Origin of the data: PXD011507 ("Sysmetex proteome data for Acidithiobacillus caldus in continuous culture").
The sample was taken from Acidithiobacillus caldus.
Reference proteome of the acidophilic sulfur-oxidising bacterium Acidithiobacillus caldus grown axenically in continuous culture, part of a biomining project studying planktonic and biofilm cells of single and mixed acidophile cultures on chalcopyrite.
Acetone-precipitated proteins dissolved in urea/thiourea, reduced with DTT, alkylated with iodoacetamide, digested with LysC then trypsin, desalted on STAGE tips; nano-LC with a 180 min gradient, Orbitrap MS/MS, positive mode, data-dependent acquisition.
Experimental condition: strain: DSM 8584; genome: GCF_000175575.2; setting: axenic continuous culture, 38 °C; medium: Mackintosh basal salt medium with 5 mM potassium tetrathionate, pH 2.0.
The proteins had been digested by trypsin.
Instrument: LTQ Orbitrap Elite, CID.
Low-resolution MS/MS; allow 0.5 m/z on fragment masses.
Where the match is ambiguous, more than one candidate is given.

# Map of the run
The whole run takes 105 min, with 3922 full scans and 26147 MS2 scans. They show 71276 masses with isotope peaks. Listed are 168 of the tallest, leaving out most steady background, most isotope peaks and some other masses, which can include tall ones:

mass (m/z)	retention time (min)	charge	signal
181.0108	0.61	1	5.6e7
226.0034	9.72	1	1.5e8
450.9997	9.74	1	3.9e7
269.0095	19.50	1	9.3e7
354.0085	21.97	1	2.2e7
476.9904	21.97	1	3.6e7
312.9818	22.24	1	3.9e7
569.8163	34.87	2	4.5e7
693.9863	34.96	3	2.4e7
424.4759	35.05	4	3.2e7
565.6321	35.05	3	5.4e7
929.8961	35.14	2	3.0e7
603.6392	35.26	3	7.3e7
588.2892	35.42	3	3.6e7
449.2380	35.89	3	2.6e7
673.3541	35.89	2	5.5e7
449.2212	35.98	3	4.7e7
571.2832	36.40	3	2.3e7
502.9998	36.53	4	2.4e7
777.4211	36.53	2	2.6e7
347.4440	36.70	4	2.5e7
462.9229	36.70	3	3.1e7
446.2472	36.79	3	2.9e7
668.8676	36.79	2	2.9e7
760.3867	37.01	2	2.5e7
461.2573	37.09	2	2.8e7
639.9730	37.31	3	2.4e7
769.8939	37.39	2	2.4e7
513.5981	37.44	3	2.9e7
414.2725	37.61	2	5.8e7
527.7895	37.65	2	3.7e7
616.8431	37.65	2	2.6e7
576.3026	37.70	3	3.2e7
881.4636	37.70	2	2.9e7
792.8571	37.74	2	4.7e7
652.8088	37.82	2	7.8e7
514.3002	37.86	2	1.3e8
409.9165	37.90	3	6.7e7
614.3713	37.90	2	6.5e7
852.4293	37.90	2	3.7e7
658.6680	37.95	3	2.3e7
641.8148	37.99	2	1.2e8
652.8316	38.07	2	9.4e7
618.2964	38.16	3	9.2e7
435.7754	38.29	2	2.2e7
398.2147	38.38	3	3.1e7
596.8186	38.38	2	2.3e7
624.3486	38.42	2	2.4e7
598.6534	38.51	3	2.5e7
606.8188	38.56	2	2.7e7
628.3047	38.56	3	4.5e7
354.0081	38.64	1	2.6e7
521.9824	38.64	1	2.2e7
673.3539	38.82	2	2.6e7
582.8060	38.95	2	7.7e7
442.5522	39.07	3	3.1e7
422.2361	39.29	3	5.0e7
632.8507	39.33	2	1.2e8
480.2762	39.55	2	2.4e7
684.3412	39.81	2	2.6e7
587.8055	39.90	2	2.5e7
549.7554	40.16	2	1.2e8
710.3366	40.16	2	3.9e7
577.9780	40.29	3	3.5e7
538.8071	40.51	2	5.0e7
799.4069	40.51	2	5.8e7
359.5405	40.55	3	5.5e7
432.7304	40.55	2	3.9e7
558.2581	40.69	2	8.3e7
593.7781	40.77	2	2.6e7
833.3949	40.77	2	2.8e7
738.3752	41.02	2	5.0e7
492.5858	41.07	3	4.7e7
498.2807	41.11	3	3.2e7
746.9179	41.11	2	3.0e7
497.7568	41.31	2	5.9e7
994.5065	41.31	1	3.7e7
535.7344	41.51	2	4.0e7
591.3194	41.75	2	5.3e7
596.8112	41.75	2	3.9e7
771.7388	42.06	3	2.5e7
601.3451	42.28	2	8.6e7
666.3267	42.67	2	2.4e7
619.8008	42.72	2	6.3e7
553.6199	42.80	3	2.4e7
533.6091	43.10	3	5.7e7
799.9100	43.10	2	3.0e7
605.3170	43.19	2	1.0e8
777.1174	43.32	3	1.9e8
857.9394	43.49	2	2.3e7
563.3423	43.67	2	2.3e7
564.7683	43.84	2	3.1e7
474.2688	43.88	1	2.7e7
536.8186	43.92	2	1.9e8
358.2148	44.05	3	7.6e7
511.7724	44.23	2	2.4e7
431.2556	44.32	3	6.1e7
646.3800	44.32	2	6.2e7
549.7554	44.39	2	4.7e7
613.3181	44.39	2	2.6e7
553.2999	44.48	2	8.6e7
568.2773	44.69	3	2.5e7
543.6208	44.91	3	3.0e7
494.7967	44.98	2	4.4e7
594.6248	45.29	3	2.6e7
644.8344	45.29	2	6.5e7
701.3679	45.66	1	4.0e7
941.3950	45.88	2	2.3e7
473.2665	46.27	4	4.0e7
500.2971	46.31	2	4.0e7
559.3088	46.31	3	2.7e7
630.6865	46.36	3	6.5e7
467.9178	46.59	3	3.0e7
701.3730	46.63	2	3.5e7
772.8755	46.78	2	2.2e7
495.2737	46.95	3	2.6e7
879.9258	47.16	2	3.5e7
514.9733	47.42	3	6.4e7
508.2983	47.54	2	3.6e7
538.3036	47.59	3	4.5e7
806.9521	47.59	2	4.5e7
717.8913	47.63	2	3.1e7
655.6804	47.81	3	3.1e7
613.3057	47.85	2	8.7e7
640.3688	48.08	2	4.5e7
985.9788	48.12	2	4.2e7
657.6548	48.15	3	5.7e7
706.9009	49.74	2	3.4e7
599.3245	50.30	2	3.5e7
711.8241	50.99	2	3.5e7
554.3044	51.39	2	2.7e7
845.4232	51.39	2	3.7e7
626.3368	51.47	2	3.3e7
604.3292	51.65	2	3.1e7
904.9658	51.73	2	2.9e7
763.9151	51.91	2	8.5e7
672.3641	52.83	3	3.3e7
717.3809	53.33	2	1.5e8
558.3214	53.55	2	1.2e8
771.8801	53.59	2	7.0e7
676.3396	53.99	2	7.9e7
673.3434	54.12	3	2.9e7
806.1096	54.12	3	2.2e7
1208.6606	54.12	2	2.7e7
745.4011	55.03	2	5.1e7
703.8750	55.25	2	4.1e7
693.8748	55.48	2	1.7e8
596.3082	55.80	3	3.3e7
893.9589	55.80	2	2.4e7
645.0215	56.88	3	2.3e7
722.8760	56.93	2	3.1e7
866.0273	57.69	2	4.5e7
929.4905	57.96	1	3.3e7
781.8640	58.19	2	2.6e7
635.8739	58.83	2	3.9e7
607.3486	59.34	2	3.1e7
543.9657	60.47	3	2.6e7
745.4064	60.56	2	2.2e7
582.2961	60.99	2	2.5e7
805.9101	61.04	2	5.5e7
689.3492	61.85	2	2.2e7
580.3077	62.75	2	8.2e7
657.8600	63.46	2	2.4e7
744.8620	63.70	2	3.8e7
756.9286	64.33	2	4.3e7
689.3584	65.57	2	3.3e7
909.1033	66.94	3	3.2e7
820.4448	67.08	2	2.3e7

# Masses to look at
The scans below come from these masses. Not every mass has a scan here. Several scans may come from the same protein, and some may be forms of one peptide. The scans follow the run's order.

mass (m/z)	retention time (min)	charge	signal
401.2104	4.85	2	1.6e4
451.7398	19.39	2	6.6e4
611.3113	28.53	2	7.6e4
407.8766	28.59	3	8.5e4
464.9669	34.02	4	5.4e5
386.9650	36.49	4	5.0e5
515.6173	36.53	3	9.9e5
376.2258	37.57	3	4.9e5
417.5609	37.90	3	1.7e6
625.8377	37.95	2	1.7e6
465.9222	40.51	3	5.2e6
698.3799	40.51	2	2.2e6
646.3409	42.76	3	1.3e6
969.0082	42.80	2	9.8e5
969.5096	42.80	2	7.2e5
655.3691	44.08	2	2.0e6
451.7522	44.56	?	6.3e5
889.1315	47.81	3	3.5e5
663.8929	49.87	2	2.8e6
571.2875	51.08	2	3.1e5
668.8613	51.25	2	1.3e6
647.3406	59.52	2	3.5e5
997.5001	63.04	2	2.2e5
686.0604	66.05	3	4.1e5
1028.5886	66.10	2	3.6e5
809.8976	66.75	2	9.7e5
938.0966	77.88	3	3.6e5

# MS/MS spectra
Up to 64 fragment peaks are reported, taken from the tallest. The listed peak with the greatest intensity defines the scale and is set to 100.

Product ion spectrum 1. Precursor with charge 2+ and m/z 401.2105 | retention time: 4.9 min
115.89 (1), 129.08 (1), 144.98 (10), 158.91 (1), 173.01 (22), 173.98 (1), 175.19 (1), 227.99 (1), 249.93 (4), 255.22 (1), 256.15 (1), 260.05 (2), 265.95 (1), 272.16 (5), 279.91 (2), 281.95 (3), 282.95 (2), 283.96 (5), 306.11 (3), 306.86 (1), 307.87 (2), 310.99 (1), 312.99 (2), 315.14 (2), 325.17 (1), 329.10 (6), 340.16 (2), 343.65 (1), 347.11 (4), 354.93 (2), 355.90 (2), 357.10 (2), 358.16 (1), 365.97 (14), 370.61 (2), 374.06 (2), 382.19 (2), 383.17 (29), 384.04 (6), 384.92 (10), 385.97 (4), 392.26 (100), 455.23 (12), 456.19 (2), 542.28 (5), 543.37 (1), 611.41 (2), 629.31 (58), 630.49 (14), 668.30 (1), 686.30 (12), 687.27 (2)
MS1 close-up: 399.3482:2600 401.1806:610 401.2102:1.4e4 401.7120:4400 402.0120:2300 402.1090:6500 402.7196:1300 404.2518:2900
Assignments: y5 at 455.23; y6 at 542.28; y7 at 629.31; b2 at 173.01; b3 at 260.05; b4 at 347.11; b8 at 686.30; y7-18^2 at 306.11; b4-18 at 329.10; a2 at 144.98; precursor-18^2 at 392.26; y5 13C at 456.19; y6 13C at 543.37; y7 13C at 630.49; b8 13C at 687.27
Candidates:
- TASSPGGKP, very strong
Protein: Lipopolysaccharide export system protein LptA (lptA, A0A1E7YMJ9)

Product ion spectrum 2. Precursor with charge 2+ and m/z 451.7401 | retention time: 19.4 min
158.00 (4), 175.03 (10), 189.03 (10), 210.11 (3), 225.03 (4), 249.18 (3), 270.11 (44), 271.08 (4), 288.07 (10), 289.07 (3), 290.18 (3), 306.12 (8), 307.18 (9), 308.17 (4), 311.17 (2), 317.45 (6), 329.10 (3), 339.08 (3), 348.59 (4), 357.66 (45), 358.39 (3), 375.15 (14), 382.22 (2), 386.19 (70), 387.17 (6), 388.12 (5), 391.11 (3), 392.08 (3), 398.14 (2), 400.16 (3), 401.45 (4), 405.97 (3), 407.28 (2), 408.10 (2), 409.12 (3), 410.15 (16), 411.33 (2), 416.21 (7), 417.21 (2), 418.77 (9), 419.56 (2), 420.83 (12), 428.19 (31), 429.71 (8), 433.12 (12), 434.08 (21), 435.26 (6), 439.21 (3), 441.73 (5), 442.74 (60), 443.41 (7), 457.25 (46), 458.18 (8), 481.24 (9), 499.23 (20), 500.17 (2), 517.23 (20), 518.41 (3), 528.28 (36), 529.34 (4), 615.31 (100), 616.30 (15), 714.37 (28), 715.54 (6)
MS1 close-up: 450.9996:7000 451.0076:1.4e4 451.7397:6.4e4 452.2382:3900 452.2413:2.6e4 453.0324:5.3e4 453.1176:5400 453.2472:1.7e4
Assignments: y1 at 175.03; y4 at 386.19; y5 at 457.25; y6 at 528.28; y7 at 615.31; y8 at 714.37; y8^2 at 357.66; b2 at 189.03; b3 at 288.07; b4 at 375.15; b6 at 517.23; y5-18 at 439.21; b3-18 at 270.11; b5-18 at 428.19; b6-18 at 499.23; precursor-18^2 at 442.74; y4 13C at 387.17; y5 13C at 458.18; b6-18 13C at 500.17; b6 13C at 518.41; y6 13C at 529.34; y7 13C at 616.30; y8 13C at 715.54
Candidates:
- TSVSAAPGGR, very strong
Protein: Lipopolysaccharide export system protein LptA (lptA, A0A1E7YMJ9)

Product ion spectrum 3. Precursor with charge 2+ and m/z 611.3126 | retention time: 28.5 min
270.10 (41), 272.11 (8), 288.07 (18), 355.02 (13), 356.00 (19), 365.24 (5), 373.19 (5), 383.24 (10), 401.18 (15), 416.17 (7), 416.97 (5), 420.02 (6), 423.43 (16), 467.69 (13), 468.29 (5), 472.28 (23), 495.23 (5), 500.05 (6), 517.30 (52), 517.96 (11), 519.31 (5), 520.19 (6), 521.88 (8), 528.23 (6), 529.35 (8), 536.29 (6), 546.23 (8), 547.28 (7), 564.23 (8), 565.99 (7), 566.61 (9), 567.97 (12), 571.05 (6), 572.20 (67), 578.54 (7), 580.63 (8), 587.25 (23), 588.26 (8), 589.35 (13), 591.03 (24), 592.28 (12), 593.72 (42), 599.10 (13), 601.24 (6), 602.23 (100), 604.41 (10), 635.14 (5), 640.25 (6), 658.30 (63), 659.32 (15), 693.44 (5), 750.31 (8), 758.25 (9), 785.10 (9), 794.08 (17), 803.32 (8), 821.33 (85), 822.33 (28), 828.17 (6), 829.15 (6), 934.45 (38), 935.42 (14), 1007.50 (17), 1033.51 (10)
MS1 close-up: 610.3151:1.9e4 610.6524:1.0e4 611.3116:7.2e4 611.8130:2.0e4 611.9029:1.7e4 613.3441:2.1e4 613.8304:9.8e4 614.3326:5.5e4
Assignments: y4 at 472.28; y5 at 587.25; y6 at 658.30; y7 at 821.33; y8 at 934.45; y8^2 at 467.69; y9 at 1033.51; y9^2 at 517.30; y10^2 at 567.97; b3 at 288.07; b4 at 401.18; b5 at 564.23; b7 at 750.31; y6-18 at 640.25; y7-18 at 803.32; b3-18 at 270.10; b4-18 at 383.24; b5-18 at 546.23; a4 at 373.19; a5 at 536.29; precursor-18^2 at 602.23; y5 13C at 588.26; y6 13C at 659.32; y7 13C at 822.33; y8 13C at 935.42
Candidates:
- STVLYADTSHK, very strong
Protein: MBL fold metallo-hydrolase (BAE27_14135, A0A1E7YJ77)

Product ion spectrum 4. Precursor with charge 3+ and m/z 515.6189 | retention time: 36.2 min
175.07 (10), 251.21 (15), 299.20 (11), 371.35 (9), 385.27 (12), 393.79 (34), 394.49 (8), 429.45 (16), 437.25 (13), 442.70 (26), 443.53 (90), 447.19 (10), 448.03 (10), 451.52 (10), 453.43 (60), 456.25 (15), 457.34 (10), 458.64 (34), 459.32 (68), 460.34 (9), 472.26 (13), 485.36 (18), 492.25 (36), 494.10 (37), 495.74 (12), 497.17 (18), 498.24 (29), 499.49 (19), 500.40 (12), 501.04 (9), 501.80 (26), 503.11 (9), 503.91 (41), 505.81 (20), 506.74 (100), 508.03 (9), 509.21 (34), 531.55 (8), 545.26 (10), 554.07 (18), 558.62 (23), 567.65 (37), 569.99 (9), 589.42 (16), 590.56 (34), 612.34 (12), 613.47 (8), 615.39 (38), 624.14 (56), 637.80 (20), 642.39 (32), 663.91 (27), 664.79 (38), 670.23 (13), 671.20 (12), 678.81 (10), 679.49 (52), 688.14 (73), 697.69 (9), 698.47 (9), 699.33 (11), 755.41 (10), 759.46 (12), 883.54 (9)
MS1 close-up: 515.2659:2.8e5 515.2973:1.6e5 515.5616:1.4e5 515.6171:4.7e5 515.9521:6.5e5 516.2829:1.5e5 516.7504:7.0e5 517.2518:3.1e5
Assignments: y1 at 175.07; y6^2 at 393.79; y7^2 at 451.52; y9^2 at 567.65; y10^2 at 624.14; y11^2 at 688.14; y11^3 at 459.32; y12^3 at 492.25; b3 at 299.20; b7 at 759.46; b8^2 at 458.64; y5-18 at 612.34; b7-18^2 at 371.35
Candidates:
- AVQLTMDREGIRR, strong
Protein: Phosphoribosylglycinamide formyltransferase 2 (BAE27_01615, A0A1E7YQR1)

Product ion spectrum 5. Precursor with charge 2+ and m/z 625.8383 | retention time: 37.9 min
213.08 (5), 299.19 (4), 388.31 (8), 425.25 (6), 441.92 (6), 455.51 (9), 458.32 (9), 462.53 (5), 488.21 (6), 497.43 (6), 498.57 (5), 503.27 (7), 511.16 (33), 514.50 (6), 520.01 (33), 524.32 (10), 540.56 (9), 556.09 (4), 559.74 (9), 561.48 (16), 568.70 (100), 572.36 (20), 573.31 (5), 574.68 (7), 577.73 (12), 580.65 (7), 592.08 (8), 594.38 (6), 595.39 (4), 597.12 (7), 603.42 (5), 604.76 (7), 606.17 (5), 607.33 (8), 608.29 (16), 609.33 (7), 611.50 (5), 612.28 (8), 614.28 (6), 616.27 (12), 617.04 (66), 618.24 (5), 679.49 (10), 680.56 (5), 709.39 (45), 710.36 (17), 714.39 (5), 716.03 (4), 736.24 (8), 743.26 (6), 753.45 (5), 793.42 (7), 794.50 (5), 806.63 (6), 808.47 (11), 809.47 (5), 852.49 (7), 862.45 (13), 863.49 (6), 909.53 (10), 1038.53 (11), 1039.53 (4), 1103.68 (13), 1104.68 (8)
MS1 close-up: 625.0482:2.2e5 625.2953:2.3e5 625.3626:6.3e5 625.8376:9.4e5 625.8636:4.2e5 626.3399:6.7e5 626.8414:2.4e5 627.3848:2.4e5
Assignments: y3 at 458.32; y4 at 572.36; y5 at 709.39; y6 at 808.47; y7 at 909.53; y7^2 at 455.51; y8 at 1038.53; y8^2 at 520.01; b2 at 213.08; b6 at 679.49; b7 at 793.42; b4-18 at 425.25; b5-18 at 524.32; precursor-18^2 at 617.04; y4 13C at 573.31; b6 13C at 680.56; y5 13C at 710.36; y6 13C at 809.47; y8 13C at 1039.53
Candidates:
- LVETVHNWRP, very strong
Protein: Uroporphyrinogen decarboxylase (hemE, A0A1E7YSQ7)

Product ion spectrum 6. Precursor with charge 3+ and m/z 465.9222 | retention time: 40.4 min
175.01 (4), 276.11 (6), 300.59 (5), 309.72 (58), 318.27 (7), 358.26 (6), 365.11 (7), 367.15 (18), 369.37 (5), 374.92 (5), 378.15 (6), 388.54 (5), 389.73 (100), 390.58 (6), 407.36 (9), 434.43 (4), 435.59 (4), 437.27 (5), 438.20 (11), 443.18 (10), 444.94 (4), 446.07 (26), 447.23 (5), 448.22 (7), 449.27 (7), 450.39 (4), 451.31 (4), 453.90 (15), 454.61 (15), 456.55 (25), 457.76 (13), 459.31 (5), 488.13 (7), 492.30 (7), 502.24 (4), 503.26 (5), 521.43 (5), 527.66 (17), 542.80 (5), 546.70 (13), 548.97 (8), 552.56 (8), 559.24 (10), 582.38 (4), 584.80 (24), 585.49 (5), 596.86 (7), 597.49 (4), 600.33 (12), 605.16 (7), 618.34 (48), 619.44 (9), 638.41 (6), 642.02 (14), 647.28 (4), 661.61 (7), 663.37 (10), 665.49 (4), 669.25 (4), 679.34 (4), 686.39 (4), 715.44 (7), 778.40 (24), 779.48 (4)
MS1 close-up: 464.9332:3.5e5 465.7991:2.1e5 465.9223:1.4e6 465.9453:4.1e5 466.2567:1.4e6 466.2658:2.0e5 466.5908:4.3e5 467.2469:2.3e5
Assignments: y5 at 521.43; y6 at 618.34; y6^2 at 309.72; y7^2 at 367.15; y12^2 at 642.02; b6 at 663.37; b7 at 778.40; b7^2 at 389.73; b8^2 at 438.20; y6-18 at 600.33; y6 13C at 619.44; b7 13C at 779.48
Candidates:
- IVHVDVDPSSISK, very strong
Protein: Acetolactate synthase (BAE27_14515, A0A1E7YJ67)

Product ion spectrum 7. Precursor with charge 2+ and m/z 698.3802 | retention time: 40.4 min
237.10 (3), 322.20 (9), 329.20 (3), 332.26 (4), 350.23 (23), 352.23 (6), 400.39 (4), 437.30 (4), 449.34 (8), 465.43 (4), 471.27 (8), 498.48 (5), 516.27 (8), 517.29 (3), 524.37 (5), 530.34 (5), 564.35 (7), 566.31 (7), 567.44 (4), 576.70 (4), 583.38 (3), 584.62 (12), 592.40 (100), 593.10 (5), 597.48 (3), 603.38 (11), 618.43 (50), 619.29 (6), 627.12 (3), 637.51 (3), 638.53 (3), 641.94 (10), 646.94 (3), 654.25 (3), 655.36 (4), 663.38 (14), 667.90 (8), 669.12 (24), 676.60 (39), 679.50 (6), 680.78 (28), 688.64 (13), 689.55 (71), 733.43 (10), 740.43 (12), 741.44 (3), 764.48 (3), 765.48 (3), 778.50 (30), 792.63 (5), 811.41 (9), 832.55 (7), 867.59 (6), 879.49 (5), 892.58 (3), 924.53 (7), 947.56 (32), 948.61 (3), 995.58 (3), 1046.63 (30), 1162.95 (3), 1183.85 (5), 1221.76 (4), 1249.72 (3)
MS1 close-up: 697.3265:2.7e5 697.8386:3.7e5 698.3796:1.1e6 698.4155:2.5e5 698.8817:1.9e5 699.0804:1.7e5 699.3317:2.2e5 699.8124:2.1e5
The same neutral mass as scan 6, at another charge and at about the same time. The peaks in common include that scan's b6, b7, y6 and y12^2.
Assignments: y6 at 618.43; y7 at 733.43; y8 at 832.55; y9 at 947.56; y10 at 1046.63; y11^2 at 592.40; y12^2 at 641.94; b3 at 350.23; b4 at 449.34; b5 at 564.35; b6 at 663.38; b7 at 778.50; b12 at 1249.72; y3-18 at 329.20; b3-18 at 332.26; a3 at 322.20; a12 at 1221.76; precursor-18^2 at 689.55; y6 13C at 619.29; y9 13C at 948.61
Candidates:
- IVHVDVDPSSISK, very strong
Protein: Acetolactate synthase (BAE27_14515, A0A1E7YJ67)

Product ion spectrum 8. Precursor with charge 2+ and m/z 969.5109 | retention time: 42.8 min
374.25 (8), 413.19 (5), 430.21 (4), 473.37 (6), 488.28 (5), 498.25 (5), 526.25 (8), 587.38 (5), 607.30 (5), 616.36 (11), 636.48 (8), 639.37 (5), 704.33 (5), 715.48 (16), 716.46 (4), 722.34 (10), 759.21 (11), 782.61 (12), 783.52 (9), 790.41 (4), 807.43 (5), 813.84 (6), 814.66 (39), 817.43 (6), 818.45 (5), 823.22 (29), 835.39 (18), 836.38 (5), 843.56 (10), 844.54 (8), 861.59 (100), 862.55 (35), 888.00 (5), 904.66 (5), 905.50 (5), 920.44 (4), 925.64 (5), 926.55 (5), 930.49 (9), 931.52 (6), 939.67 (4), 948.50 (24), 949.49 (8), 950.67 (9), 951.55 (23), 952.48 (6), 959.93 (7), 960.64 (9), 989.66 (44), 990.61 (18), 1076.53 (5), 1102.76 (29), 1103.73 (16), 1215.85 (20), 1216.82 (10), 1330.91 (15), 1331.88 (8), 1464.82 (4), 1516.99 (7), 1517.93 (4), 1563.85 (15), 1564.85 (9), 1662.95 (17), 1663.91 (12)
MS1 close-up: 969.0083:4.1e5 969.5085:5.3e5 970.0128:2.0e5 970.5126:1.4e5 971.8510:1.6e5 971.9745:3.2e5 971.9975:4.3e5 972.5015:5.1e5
Assignments: y3 at 374.25; y4 at 473.37; y5 at 636.48; y7 at 861.59; y8 at 989.66; y9 at 1102.76; y10 at 1215.85; y11 at 1330.91; y13 at 1516.99; y13^2 at 759.21; y14^2 at 823.22; b5 at 607.30; b6 at 722.34; b7 at 835.39; b8 at 948.50; b9 at 1076.53; b10^2 at 587.38; b12 at 1464.82; b13 at 1563.85; b13^2 at 782.61; b14 at 1662.95; y7-18 at 843.56; b6-18 at 704.33; b7-18 at 817.43; b8-18 at 930.49; a7 at 807.43; a8 at 920.44; b7 13C at 836.38; y7 13C at 862.55; b8 13C at 949.49; y8 13C at 990.61; y9 13C at 1103.73; y10 13C at 1216.82; y11 13C at 1331.88; y13 13C at 1517.93; b13 13C at 1564.85; b14 13C at 1663.91
Candidates:
- YEQGEDIIKPQYVVQK selected as M+1, very strong
Protein: Acetolactate synthase (BAE27_14515, A0A1E7YJ67)

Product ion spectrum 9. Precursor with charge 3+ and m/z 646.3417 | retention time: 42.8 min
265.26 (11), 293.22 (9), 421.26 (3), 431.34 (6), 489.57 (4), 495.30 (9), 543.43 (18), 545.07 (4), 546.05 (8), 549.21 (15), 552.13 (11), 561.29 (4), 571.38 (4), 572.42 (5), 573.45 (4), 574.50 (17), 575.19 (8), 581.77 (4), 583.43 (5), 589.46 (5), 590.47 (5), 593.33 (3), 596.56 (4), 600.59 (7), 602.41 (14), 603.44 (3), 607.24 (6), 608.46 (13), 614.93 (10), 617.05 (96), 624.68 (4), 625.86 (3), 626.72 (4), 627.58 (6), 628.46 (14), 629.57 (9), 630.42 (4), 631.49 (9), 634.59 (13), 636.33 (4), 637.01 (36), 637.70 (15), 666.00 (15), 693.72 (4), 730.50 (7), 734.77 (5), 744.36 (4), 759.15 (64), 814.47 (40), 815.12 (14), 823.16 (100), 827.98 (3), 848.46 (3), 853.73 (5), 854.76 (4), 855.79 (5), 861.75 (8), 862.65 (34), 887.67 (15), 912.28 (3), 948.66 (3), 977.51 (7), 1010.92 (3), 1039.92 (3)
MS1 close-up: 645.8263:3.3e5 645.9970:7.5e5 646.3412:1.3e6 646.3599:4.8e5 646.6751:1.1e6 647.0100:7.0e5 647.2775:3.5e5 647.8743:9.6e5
Assignments: y5 at 636.33; y8^2 at 495.30; y9^2 at 552.13; y10^2 at 608.46; y11^2 at 666.00; y12^2 at 730.50; y13^2 at 759.15; y14^2 at 823.16; y14^3 at 549.21; y15^2 at 887.67; b2 at 293.22; b3 at 421.26; b5 at 607.24; a2 at 265.26
Candidates:
- YEQGEDIIKPQYVVQK, very strong
Protein: Acetolactate synthase (BAE27_14515, A0A1E7YJ67)

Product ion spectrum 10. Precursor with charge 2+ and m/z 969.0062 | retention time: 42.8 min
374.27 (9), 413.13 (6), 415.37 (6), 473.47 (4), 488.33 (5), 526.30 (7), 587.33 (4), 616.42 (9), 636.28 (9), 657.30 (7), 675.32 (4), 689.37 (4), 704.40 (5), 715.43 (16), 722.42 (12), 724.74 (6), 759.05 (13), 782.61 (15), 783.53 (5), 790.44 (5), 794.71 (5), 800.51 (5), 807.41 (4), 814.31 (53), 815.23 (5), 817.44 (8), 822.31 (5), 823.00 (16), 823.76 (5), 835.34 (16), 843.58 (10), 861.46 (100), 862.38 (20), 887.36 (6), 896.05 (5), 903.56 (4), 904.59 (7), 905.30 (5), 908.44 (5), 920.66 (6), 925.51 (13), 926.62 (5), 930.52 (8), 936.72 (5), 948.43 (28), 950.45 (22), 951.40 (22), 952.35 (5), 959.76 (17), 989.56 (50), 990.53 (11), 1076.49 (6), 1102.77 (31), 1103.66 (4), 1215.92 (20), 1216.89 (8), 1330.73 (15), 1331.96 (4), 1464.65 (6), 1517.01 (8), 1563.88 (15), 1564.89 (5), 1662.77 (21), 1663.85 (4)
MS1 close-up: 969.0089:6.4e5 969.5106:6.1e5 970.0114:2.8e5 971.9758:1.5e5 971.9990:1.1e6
Assignments: y3 at 374.27; y4 at 473.47; y5 at 636.28; y7 at 861.46; y8 at 989.56; y9 at 1102.77; y10 at 1215.92; y11 at 1330.73; y13 at 1517.01; y13^2 at 759.05; b6 at 722.42; b7 at 835.34; b8 at 948.43; b9 at 1076.49; b12 at 1464.65; b13 at 1563.88; b13^2 at 782.61; b14 at 1662.77; y7-18 at 843.58; y14-18^2 at 814.31; b6-18 at 704.40; b7-18 at 817.44; b8-18 at 930.52; a7 at 807.41; y14^2 or b14-18^2 at 823.00; precursor-18^2 at 959.76; y7 13C at 862.38; y8 13C at 990.53; y9 13C at 1103.66; y10 13C at 1216.89; b13 13C at 1564.89; b14 13C at 1663.85
Candidates:
- YEQGEDIIKPQYVVQK, very strong
Protein: Acetolactate synthase (BAE27_14515, A0A1E7YJ67)

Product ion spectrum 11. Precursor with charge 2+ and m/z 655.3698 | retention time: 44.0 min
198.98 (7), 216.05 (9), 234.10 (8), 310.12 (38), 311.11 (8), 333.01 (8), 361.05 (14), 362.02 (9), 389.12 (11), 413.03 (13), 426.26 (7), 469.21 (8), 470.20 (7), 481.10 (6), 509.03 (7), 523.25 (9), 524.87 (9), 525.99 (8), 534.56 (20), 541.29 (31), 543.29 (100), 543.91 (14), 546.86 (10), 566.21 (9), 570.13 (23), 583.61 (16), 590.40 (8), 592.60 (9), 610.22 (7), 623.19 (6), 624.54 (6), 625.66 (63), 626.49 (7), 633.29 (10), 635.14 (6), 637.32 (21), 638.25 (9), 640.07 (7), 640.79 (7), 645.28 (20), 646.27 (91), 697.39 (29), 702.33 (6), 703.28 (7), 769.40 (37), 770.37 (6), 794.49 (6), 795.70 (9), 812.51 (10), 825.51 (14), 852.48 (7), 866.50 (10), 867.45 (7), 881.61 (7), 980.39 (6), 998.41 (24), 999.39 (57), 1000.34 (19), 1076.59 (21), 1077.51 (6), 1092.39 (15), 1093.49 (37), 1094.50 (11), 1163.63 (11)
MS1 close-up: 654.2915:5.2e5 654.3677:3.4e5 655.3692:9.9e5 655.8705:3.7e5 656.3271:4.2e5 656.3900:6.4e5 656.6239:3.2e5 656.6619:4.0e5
Assignments: y2 at 234.10; y5 at 541.29; y6 at 697.39; y7 at 825.51; y9^2 at 543.29; b6 at 769.40; b7 at 866.50; b9 at 1076.59; b10 at 1163.63; y2-18 at 216.05; y4-18 at 426.26; y5-18 at 523.25; precursor-18^2 at 646.27; b6 13C at 770.37; b7 13C at 867.45; b9 13C at 1077.51
Candidates:
- [Gln->pyro-Glu]-QLPYQRPPLSK, very strong
Protein: Pyridine nucleotide-disulfide oxidoreductase (BAE27_09855, A0A1E7YLH1)

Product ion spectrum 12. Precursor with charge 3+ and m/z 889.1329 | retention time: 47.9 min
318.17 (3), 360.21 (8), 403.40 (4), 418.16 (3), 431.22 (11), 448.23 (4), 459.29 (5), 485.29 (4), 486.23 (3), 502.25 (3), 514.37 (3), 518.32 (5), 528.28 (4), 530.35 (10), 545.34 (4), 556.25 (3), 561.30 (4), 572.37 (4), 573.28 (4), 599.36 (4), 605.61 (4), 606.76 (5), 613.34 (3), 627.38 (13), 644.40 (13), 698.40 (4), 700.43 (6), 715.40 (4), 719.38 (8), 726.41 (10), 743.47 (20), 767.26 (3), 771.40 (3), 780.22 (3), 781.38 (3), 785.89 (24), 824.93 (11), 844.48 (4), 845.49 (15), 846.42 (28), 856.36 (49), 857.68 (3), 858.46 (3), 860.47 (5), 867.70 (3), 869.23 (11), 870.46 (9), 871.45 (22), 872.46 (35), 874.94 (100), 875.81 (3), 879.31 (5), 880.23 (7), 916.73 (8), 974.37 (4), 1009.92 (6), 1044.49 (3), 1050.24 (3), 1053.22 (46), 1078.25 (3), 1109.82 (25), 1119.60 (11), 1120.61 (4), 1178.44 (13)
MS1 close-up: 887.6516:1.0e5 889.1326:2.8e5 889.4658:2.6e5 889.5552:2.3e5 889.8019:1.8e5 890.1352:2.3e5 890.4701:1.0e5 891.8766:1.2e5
Assignments: y10 at 1119.60; y17^2 at 916.73; y20^2 at 1053.22; y21^2 at 1109.82; y22^2 at 1178.44; y22^3 at 785.89; b4 at 448.23; b5 at 561.30; b7 at 719.38; b20^2 at 1050.24; y10 13C at 1120.61
Candidates:
- [Carbamyl]-GPIHISADSLAAQNKPQQQAVYTGK, very weak
Protein: Lipopolysaccharide export system protein LptA (lptA, A0A1E7YMJ9), if the peptide is right

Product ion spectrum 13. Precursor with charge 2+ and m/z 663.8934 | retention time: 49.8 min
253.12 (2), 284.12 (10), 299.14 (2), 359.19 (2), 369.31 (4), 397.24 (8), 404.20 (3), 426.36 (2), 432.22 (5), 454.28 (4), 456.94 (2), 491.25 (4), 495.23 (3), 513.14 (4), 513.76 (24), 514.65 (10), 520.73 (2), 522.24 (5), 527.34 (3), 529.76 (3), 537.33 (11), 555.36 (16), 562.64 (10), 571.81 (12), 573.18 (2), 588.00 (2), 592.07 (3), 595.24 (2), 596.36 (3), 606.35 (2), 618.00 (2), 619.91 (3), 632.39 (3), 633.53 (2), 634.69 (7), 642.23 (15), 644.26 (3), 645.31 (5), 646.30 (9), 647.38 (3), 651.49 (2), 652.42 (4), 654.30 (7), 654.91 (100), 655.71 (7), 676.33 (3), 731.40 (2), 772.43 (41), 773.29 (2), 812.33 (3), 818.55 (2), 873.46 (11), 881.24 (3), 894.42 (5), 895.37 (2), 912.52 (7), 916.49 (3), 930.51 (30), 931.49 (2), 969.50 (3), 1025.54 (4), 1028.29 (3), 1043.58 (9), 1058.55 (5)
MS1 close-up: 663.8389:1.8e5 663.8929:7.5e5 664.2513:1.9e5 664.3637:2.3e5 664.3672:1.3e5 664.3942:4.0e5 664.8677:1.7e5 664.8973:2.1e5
Assignments: y4 at 404.20; y5 at 491.25; y8 at 772.43; y9 at 873.46; y10 at 930.51; y11 at 1043.58; y11^2 at 522.24; y12^2 at 571.81; b3 at 284.12; b4 at 397.24; b5 at 454.28; b6 at 555.36; b7 at 652.42; y10-18 at 912.52; y11-18 at 1025.54; b6-18 at 537.33; b9-18 at 818.55; a4 at 369.31; a5 at 426.36; a6 at 527.34; y11-18^2 or y11-17^2 at 513.76; precursor-18^2 at 654.91; y8 13C at 773.29; y10 13C at 931.49
Candidates:
- ALVLGTPLASGATR, very strong
Protein: Phosphoribosylglycinamide formyltransferase 2 (BAE27_01615, A0A1E7YQR1)

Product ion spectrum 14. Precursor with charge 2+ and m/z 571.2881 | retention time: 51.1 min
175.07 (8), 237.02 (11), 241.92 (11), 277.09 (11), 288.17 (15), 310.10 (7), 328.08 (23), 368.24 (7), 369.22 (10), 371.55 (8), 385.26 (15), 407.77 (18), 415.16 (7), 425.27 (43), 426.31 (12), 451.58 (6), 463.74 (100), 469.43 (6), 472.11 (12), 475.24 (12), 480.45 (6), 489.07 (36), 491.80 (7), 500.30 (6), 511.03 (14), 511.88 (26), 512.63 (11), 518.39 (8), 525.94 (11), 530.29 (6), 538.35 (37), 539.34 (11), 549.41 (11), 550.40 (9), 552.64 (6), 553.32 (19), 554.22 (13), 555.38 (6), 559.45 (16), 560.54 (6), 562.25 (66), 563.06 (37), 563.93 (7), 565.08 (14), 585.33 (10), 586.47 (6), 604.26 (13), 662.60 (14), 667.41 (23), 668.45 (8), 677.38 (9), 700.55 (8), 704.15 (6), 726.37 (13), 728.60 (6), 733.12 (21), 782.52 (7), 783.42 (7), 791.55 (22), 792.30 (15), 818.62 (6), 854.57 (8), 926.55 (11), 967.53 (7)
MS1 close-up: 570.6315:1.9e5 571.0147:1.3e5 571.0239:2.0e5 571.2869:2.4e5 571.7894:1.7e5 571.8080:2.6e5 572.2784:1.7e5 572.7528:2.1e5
Assignments: y1 at 175.07; y2 at 288.17; y3 at 425.27; y4 at 538.35; y5 at 667.41; y6^2 at 407.77; b3 at 328.08; b4 at 475.24; b5 at 604.26; b8 at 967.53; b3-18 at 310.10; precursor-18^2 at 562.25; y3 13C at 426.31; y4 13C at 539.34; y5 13C at 668.45
Candidates:
- [Gln->pyro-Glu]-QSEFELHLR, very strong
Protein: Phosphoribosylglycinamide formyltransferase 2 (BAE27_01615, A0A1E7YQR1)

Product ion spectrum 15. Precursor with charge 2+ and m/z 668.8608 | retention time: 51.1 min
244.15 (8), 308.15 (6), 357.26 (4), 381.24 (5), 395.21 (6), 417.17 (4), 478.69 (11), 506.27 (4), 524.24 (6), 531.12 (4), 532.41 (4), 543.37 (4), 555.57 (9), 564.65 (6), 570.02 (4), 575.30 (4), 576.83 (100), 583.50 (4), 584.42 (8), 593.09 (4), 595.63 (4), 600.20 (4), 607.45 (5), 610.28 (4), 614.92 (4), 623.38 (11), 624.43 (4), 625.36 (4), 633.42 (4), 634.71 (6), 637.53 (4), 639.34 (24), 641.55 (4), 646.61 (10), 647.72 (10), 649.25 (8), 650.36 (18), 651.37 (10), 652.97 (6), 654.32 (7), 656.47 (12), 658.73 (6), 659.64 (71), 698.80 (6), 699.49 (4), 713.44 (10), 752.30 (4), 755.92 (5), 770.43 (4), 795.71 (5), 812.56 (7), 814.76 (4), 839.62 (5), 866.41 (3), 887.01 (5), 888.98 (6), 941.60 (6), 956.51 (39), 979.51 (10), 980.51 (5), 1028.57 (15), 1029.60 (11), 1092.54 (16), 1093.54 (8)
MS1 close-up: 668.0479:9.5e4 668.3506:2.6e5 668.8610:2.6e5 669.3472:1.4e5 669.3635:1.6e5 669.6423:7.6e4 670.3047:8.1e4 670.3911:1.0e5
Assignments: y5 at 647.72; y8 at 956.51; y10^2 at 576.83; b5 at 478.69; precursor-18^2 at 659.64
Candidates:
- ALPVPDPETELR, very strong
Protein: Uroporphyrinogen decarboxylase (hemE, A0A1E7YSQ7)

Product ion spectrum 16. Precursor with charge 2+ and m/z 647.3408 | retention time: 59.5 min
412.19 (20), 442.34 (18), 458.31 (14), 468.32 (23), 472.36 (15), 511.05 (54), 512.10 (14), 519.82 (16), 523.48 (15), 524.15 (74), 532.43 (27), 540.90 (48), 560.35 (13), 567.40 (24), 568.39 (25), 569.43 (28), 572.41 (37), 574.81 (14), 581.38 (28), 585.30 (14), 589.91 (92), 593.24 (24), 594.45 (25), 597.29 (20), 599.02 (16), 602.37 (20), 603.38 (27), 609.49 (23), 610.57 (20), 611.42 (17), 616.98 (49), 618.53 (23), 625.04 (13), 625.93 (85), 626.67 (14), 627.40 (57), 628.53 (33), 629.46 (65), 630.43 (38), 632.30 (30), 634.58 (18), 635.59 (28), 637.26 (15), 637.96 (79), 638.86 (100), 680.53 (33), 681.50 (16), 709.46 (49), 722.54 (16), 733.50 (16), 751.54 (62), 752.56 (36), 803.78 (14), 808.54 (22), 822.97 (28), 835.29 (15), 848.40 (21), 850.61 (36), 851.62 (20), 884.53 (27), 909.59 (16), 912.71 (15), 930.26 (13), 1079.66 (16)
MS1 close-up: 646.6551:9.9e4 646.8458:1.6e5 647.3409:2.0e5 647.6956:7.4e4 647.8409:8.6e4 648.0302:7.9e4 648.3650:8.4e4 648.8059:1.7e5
Compared with scan 5, the neutral mass is about 43.00 Da heavier. Shared peaks include scan 5's y4, y5, y6, y7 and y8^2. Shifted by that mass: scan 5's b6 to 722.54.
Assignments: y4 at 572.41; y5 at 709.46; y6 at 808.54; y7 at 909.59; y8^2 at 519.82; y9^2 at 569.43; b5 at 585.30; b6 at 722.54; b9^2 at 589.91; b4-18 at 468.32; b5-18 at 567.40; y3 or a4 at 458.31
Candidates:
- [Carbamyl]-LVETVHNWRP, strong
Protein: Uroporphyrinogen decarboxylase (hemE, A0A1E7YSQ7)

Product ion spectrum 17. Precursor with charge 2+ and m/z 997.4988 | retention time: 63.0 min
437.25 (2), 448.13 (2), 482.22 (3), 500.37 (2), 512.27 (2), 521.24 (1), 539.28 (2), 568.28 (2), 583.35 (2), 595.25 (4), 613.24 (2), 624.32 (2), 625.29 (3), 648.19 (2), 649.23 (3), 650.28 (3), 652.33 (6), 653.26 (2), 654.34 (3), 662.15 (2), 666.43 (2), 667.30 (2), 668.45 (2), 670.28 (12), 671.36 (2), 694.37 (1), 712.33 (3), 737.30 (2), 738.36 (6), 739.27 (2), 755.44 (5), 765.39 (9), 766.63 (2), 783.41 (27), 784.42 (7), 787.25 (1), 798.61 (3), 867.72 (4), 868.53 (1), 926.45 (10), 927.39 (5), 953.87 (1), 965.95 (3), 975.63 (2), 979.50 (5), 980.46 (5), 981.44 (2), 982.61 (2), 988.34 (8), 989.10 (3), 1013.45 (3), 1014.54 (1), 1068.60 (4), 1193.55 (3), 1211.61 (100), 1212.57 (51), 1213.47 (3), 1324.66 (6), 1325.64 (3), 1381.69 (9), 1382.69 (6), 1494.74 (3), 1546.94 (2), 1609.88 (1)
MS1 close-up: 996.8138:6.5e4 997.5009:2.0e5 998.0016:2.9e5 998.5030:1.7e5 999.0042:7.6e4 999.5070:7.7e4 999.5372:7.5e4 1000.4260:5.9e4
Assignments: y4 at 448.13; y6 at 666.43; y8 at 926.45; y9 at 1013.45; y11 at 1211.61; y12 at 1324.66; y13 at 1381.69; y14 at 1494.74; b6 at 613.24; b7 at 670.28; b8 at 783.41; b11 at 1068.60; y6-17 at 649.23; y11-18 at 1193.55; b5-18 at 482.22; b7-18 at 652.33; b8-18 at 765.39; a8 at 755.44; precursor-18^2 at 988.34; b7-18 13C at 653.26; b7 13C at 671.36; b8 13C at 784.42; y8 13C at 927.39; y9 13C at 1014.54; y11 13C at 1212.57; y12 13C at 1325.64; y13 13C at 1382.69
Candidates:
- LAAEDLGLPTSPYAFADSR, very strong
Protein: Phosphoribosylglycinamide formyltransferase 2 (BAE27_01615, A0A1E7YQR1)

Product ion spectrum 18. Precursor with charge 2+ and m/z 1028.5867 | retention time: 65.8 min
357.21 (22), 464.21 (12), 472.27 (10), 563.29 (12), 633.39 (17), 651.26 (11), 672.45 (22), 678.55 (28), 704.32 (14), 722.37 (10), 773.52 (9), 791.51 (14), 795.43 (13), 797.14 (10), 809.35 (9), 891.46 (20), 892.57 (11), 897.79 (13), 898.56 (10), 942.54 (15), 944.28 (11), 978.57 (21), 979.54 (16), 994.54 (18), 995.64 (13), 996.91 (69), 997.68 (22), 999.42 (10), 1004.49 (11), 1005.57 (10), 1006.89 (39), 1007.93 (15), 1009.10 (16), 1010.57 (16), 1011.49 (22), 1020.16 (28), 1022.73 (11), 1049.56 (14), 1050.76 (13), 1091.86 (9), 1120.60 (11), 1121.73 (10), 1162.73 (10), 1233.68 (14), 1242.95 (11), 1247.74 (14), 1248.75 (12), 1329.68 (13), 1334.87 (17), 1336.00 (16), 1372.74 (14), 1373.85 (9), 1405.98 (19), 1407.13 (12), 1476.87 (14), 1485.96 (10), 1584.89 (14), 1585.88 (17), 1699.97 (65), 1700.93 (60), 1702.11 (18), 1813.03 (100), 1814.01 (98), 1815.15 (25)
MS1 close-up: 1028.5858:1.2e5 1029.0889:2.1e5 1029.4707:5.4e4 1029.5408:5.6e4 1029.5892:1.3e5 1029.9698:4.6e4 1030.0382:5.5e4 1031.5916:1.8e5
Assignments: y3 at 357.21; y4 at 472.27; y12 at 1247.74; y13 at 1334.87; y14 at 1405.98; y15 at 1476.87; y16^2 at 795.43; y18^2 at 942.54; b6 at 651.26; b7 at 722.37; b8 at 809.35; b10 at 1022.73; b14 at 1372.74; b15 at 1485.96; b16 at 1584.89; b17 at 1699.97; b18 at 1813.03; b6-18 at 633.39; b7-18 at 704.32; b8-18 at 791.51; b10-18 at 1004.49; y12 13C at 1248.75; y13 13C at 1336.00; b14 13C at 1373.85; y14 13C at 1407.13; b16 13C at 1585.88; b17 13C at 1700.93; b18 13C at 1814.01
Candidates:
- TAFFLAASGRPGPVLVDIPK, very strong
Protein: Acetolactate synthase (BAE27_14515, A0A1E7YJ67)

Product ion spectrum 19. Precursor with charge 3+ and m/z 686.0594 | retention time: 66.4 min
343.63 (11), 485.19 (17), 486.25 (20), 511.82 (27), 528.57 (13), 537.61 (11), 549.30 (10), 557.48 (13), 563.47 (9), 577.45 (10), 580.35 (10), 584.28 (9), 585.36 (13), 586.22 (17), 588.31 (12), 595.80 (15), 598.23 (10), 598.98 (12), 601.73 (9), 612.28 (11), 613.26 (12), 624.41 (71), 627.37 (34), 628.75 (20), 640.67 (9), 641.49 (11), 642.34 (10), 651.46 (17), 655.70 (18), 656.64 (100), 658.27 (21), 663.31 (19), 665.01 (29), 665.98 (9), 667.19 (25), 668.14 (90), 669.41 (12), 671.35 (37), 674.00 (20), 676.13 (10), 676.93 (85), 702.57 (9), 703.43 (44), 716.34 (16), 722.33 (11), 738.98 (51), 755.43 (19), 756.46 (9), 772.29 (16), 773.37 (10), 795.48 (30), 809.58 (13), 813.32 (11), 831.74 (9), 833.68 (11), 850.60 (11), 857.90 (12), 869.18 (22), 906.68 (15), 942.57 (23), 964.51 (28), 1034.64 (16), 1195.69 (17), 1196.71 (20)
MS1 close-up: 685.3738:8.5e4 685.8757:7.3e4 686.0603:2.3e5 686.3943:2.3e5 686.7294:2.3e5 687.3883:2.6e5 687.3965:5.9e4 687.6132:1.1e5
Same neutral mass as scan 18, in a different charge state. The peaks in common include that scan's b6, b7, b8, y16^2 and y18^2.
Assignments: y10 at 1034.64; y11^2 at 595.80; y12^2 at 624.41; y13^2 at 668.14; y14^2 at 703.43; y15^2 at 738.98; y16^2 at 795.48; y17^2 at 869.18; y18^2 at 942.57; b5 at 580.35; b6 at 651.46; b7 at 722.33; b8 at 809.58; b10^2 at 511.82; b17^2 at 850.60
Candidates:
- TAFFLAASGRPGPVLVDIPK, very strong
Protein: Acetolactate synthase (BAE27_14515, A0A1E7YJ67)

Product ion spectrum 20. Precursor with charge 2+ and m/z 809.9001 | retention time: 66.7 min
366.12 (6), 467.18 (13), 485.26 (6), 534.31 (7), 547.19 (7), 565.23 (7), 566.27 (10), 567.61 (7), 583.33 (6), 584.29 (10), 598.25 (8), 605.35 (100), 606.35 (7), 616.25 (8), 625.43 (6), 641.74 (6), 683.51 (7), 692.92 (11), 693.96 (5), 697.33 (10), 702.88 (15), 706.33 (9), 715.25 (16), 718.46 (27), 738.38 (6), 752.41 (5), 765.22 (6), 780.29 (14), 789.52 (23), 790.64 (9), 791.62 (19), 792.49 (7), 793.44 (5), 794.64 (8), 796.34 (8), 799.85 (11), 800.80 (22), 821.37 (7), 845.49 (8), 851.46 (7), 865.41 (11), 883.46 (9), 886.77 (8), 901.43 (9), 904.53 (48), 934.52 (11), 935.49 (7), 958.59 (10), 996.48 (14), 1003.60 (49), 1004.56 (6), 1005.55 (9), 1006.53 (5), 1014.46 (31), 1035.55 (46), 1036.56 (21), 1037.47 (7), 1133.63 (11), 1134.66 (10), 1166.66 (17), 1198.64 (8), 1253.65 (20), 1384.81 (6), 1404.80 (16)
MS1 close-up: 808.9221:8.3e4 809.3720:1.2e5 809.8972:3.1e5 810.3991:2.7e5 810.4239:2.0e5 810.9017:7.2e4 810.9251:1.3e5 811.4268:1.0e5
Assignments: y5 at 605.35; y6 at 718.46; y7 at 789.52; y8 at 904.53; y9 at 1003.60; y10 at 1166.66; y11 at 1253.65; y12 at 1384.81; y12^2 at 692.92; b3 at 366.12; b5 at 616.25; b6 at 715.25; b8 at 901.43; b9 at 1014.46; b5-18 at 598.25; b6-18 at 697.33; b8-18 at 883.46; b9-18 at 996.48; precursor-18^2 at 800.80; y5 13C at 606.35; y7 13C at 790.64; y9 13C at 1004.56
Candidates:
- YAMSYVDALPDFVK, very strong
Protein: Acetolactate synthase (BAE27_14515, A0A1E7YJ67)

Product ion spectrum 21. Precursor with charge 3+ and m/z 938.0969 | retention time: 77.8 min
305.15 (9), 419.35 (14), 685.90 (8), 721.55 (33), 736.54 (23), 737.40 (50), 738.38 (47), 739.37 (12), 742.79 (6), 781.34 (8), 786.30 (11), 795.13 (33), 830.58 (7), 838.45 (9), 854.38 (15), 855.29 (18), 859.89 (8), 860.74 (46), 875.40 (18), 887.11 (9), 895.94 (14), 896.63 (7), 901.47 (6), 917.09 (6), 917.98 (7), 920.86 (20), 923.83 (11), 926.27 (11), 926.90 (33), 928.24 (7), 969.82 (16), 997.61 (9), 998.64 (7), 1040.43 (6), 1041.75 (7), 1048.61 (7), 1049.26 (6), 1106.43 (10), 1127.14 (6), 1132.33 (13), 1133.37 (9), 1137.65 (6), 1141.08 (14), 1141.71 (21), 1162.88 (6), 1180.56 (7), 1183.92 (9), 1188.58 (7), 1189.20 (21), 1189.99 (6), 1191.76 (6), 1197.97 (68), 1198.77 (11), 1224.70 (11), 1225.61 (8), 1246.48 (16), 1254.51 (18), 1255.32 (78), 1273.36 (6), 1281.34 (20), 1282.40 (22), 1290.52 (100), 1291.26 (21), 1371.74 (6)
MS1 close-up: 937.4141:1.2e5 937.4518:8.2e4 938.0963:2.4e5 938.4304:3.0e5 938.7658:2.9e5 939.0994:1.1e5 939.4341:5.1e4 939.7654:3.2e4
Assignments: no assignments
Candidates: no peptide assigned

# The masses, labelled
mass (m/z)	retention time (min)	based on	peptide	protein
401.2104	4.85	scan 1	TASSPGGKP	lptA
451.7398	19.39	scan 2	TSVSAAPGGR	lptA
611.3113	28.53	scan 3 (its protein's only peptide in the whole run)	STVLYADTSHK	MBL fold metallo-hydrolase (A0A1E7YJ77) (rests on one peptide)
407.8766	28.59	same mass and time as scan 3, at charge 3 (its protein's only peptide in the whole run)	STVLYADTSHK	MBL fold metallo-hydrolase (A0A1E7YJ77) (rests on one peptide)
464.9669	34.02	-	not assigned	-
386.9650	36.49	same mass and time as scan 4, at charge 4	AVQLTMDREGIRR	Phosphoribosylglycinamide formyltransferase 2 (A0A1E7YQR1)
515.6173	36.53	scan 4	AVQLTMDREGIRR	Phosphoribosylglycinamide formyltransferase 2 (A0A1E7YQR1)
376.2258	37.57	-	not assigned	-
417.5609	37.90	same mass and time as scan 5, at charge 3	LVETVHNWRP	hemE
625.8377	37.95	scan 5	LVETVHNWRP	hemE
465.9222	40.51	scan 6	IVHVDVDPSSISK	Acetolactate synthase (A0A1E7YJ67)
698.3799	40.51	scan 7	IVHVDVDPSSISK	Acetolactate synthase (A0A1E7YJ67)
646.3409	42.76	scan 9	YEQGEDIIKPQYVVQK	Acetolactate synthase (A0A1E7YJ67)
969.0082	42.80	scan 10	YEQGEDIIKPQYVVQK	Acetolactate synthase (A0A1E7YJ67)
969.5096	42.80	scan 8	YEQGEDIIKPQYVVQK selected as M+1	Acetolactate synthase (A0A1E7YJ67)
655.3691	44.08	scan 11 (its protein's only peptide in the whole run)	[Gln->pyro-Glu]-QLPYQRPPLSK	Pyridine nucleotide-disulfide oxidoreductase (A0A1E7YLH1) (rests on one peptide)
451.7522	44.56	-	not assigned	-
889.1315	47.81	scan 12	[Carbamyl]-GPIHISADSLAAQNKPQQQAVYTGK (only a guess)	lptA, if the peptide is right
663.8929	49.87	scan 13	ALVLGTPLASGATR	Phosphoribosylglycinamide formyltransferase 2 (A0A1E7YQR1)
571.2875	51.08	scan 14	[Gln->pyro-Glu]-QSEFELHLR	Phosphoribosylglycinamide formyltransferase 2 (A0A1E7YQR1)
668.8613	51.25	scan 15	ALPVPDPETELR	hemE
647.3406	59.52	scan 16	[Carbamyl]-LVETVHNWRP	hemE
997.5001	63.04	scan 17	LAAEDLGLPTSPYAFADSR	Phosphoribosylglycinamide formyltransferase 2 (A0A1E7YQR1)
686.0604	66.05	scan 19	TAFFLAASGRPGPVLVDIPK	Acetolactate synthase (A0A1E7YJ67)
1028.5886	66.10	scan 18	TAFFLAASGRPGPVLVDIPK	Acetolactate synthase (A0A1E7YJ67)
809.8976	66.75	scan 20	YAMSYVDALPDFVK	Acetolactate synthase (A0A1E7YJ67)
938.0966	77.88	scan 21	not assigned	-

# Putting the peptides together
- Scans 1 and 2: 2 peptides of Lipopolysaccharide export system protein LptA (lptA, A0A1E7YMJ9). These scans cover residues 149-158 and 170-178 of its 178 residues. Scan 12 may belong here too.
- Scans 4, 13, 14 and 17: 4 peptides of Phosphoribosylglycinamide formyltransferase 2 (BAE27_01615, A0A1E7YQR1). These scans cover residues 2-15, 109-140 and 299-307 of its 327 residues.
- Scans 5, 15 and 16: 2 peptides of Uroporphyrinogen decarboxylase (hemE, A0A1E7YSQ7). These scans cover residues 113-124 and 344-353 of its 353 residues.
- Scans 6, 7, 8, 9, 10, 18, 19 and 20: 4 peptides of Acetolactate synthase (BAE27_14515, A0A1E7YJ67). These scans cover residues 159-178, 313-325, 378-393 and 506-519 of its 580 residues.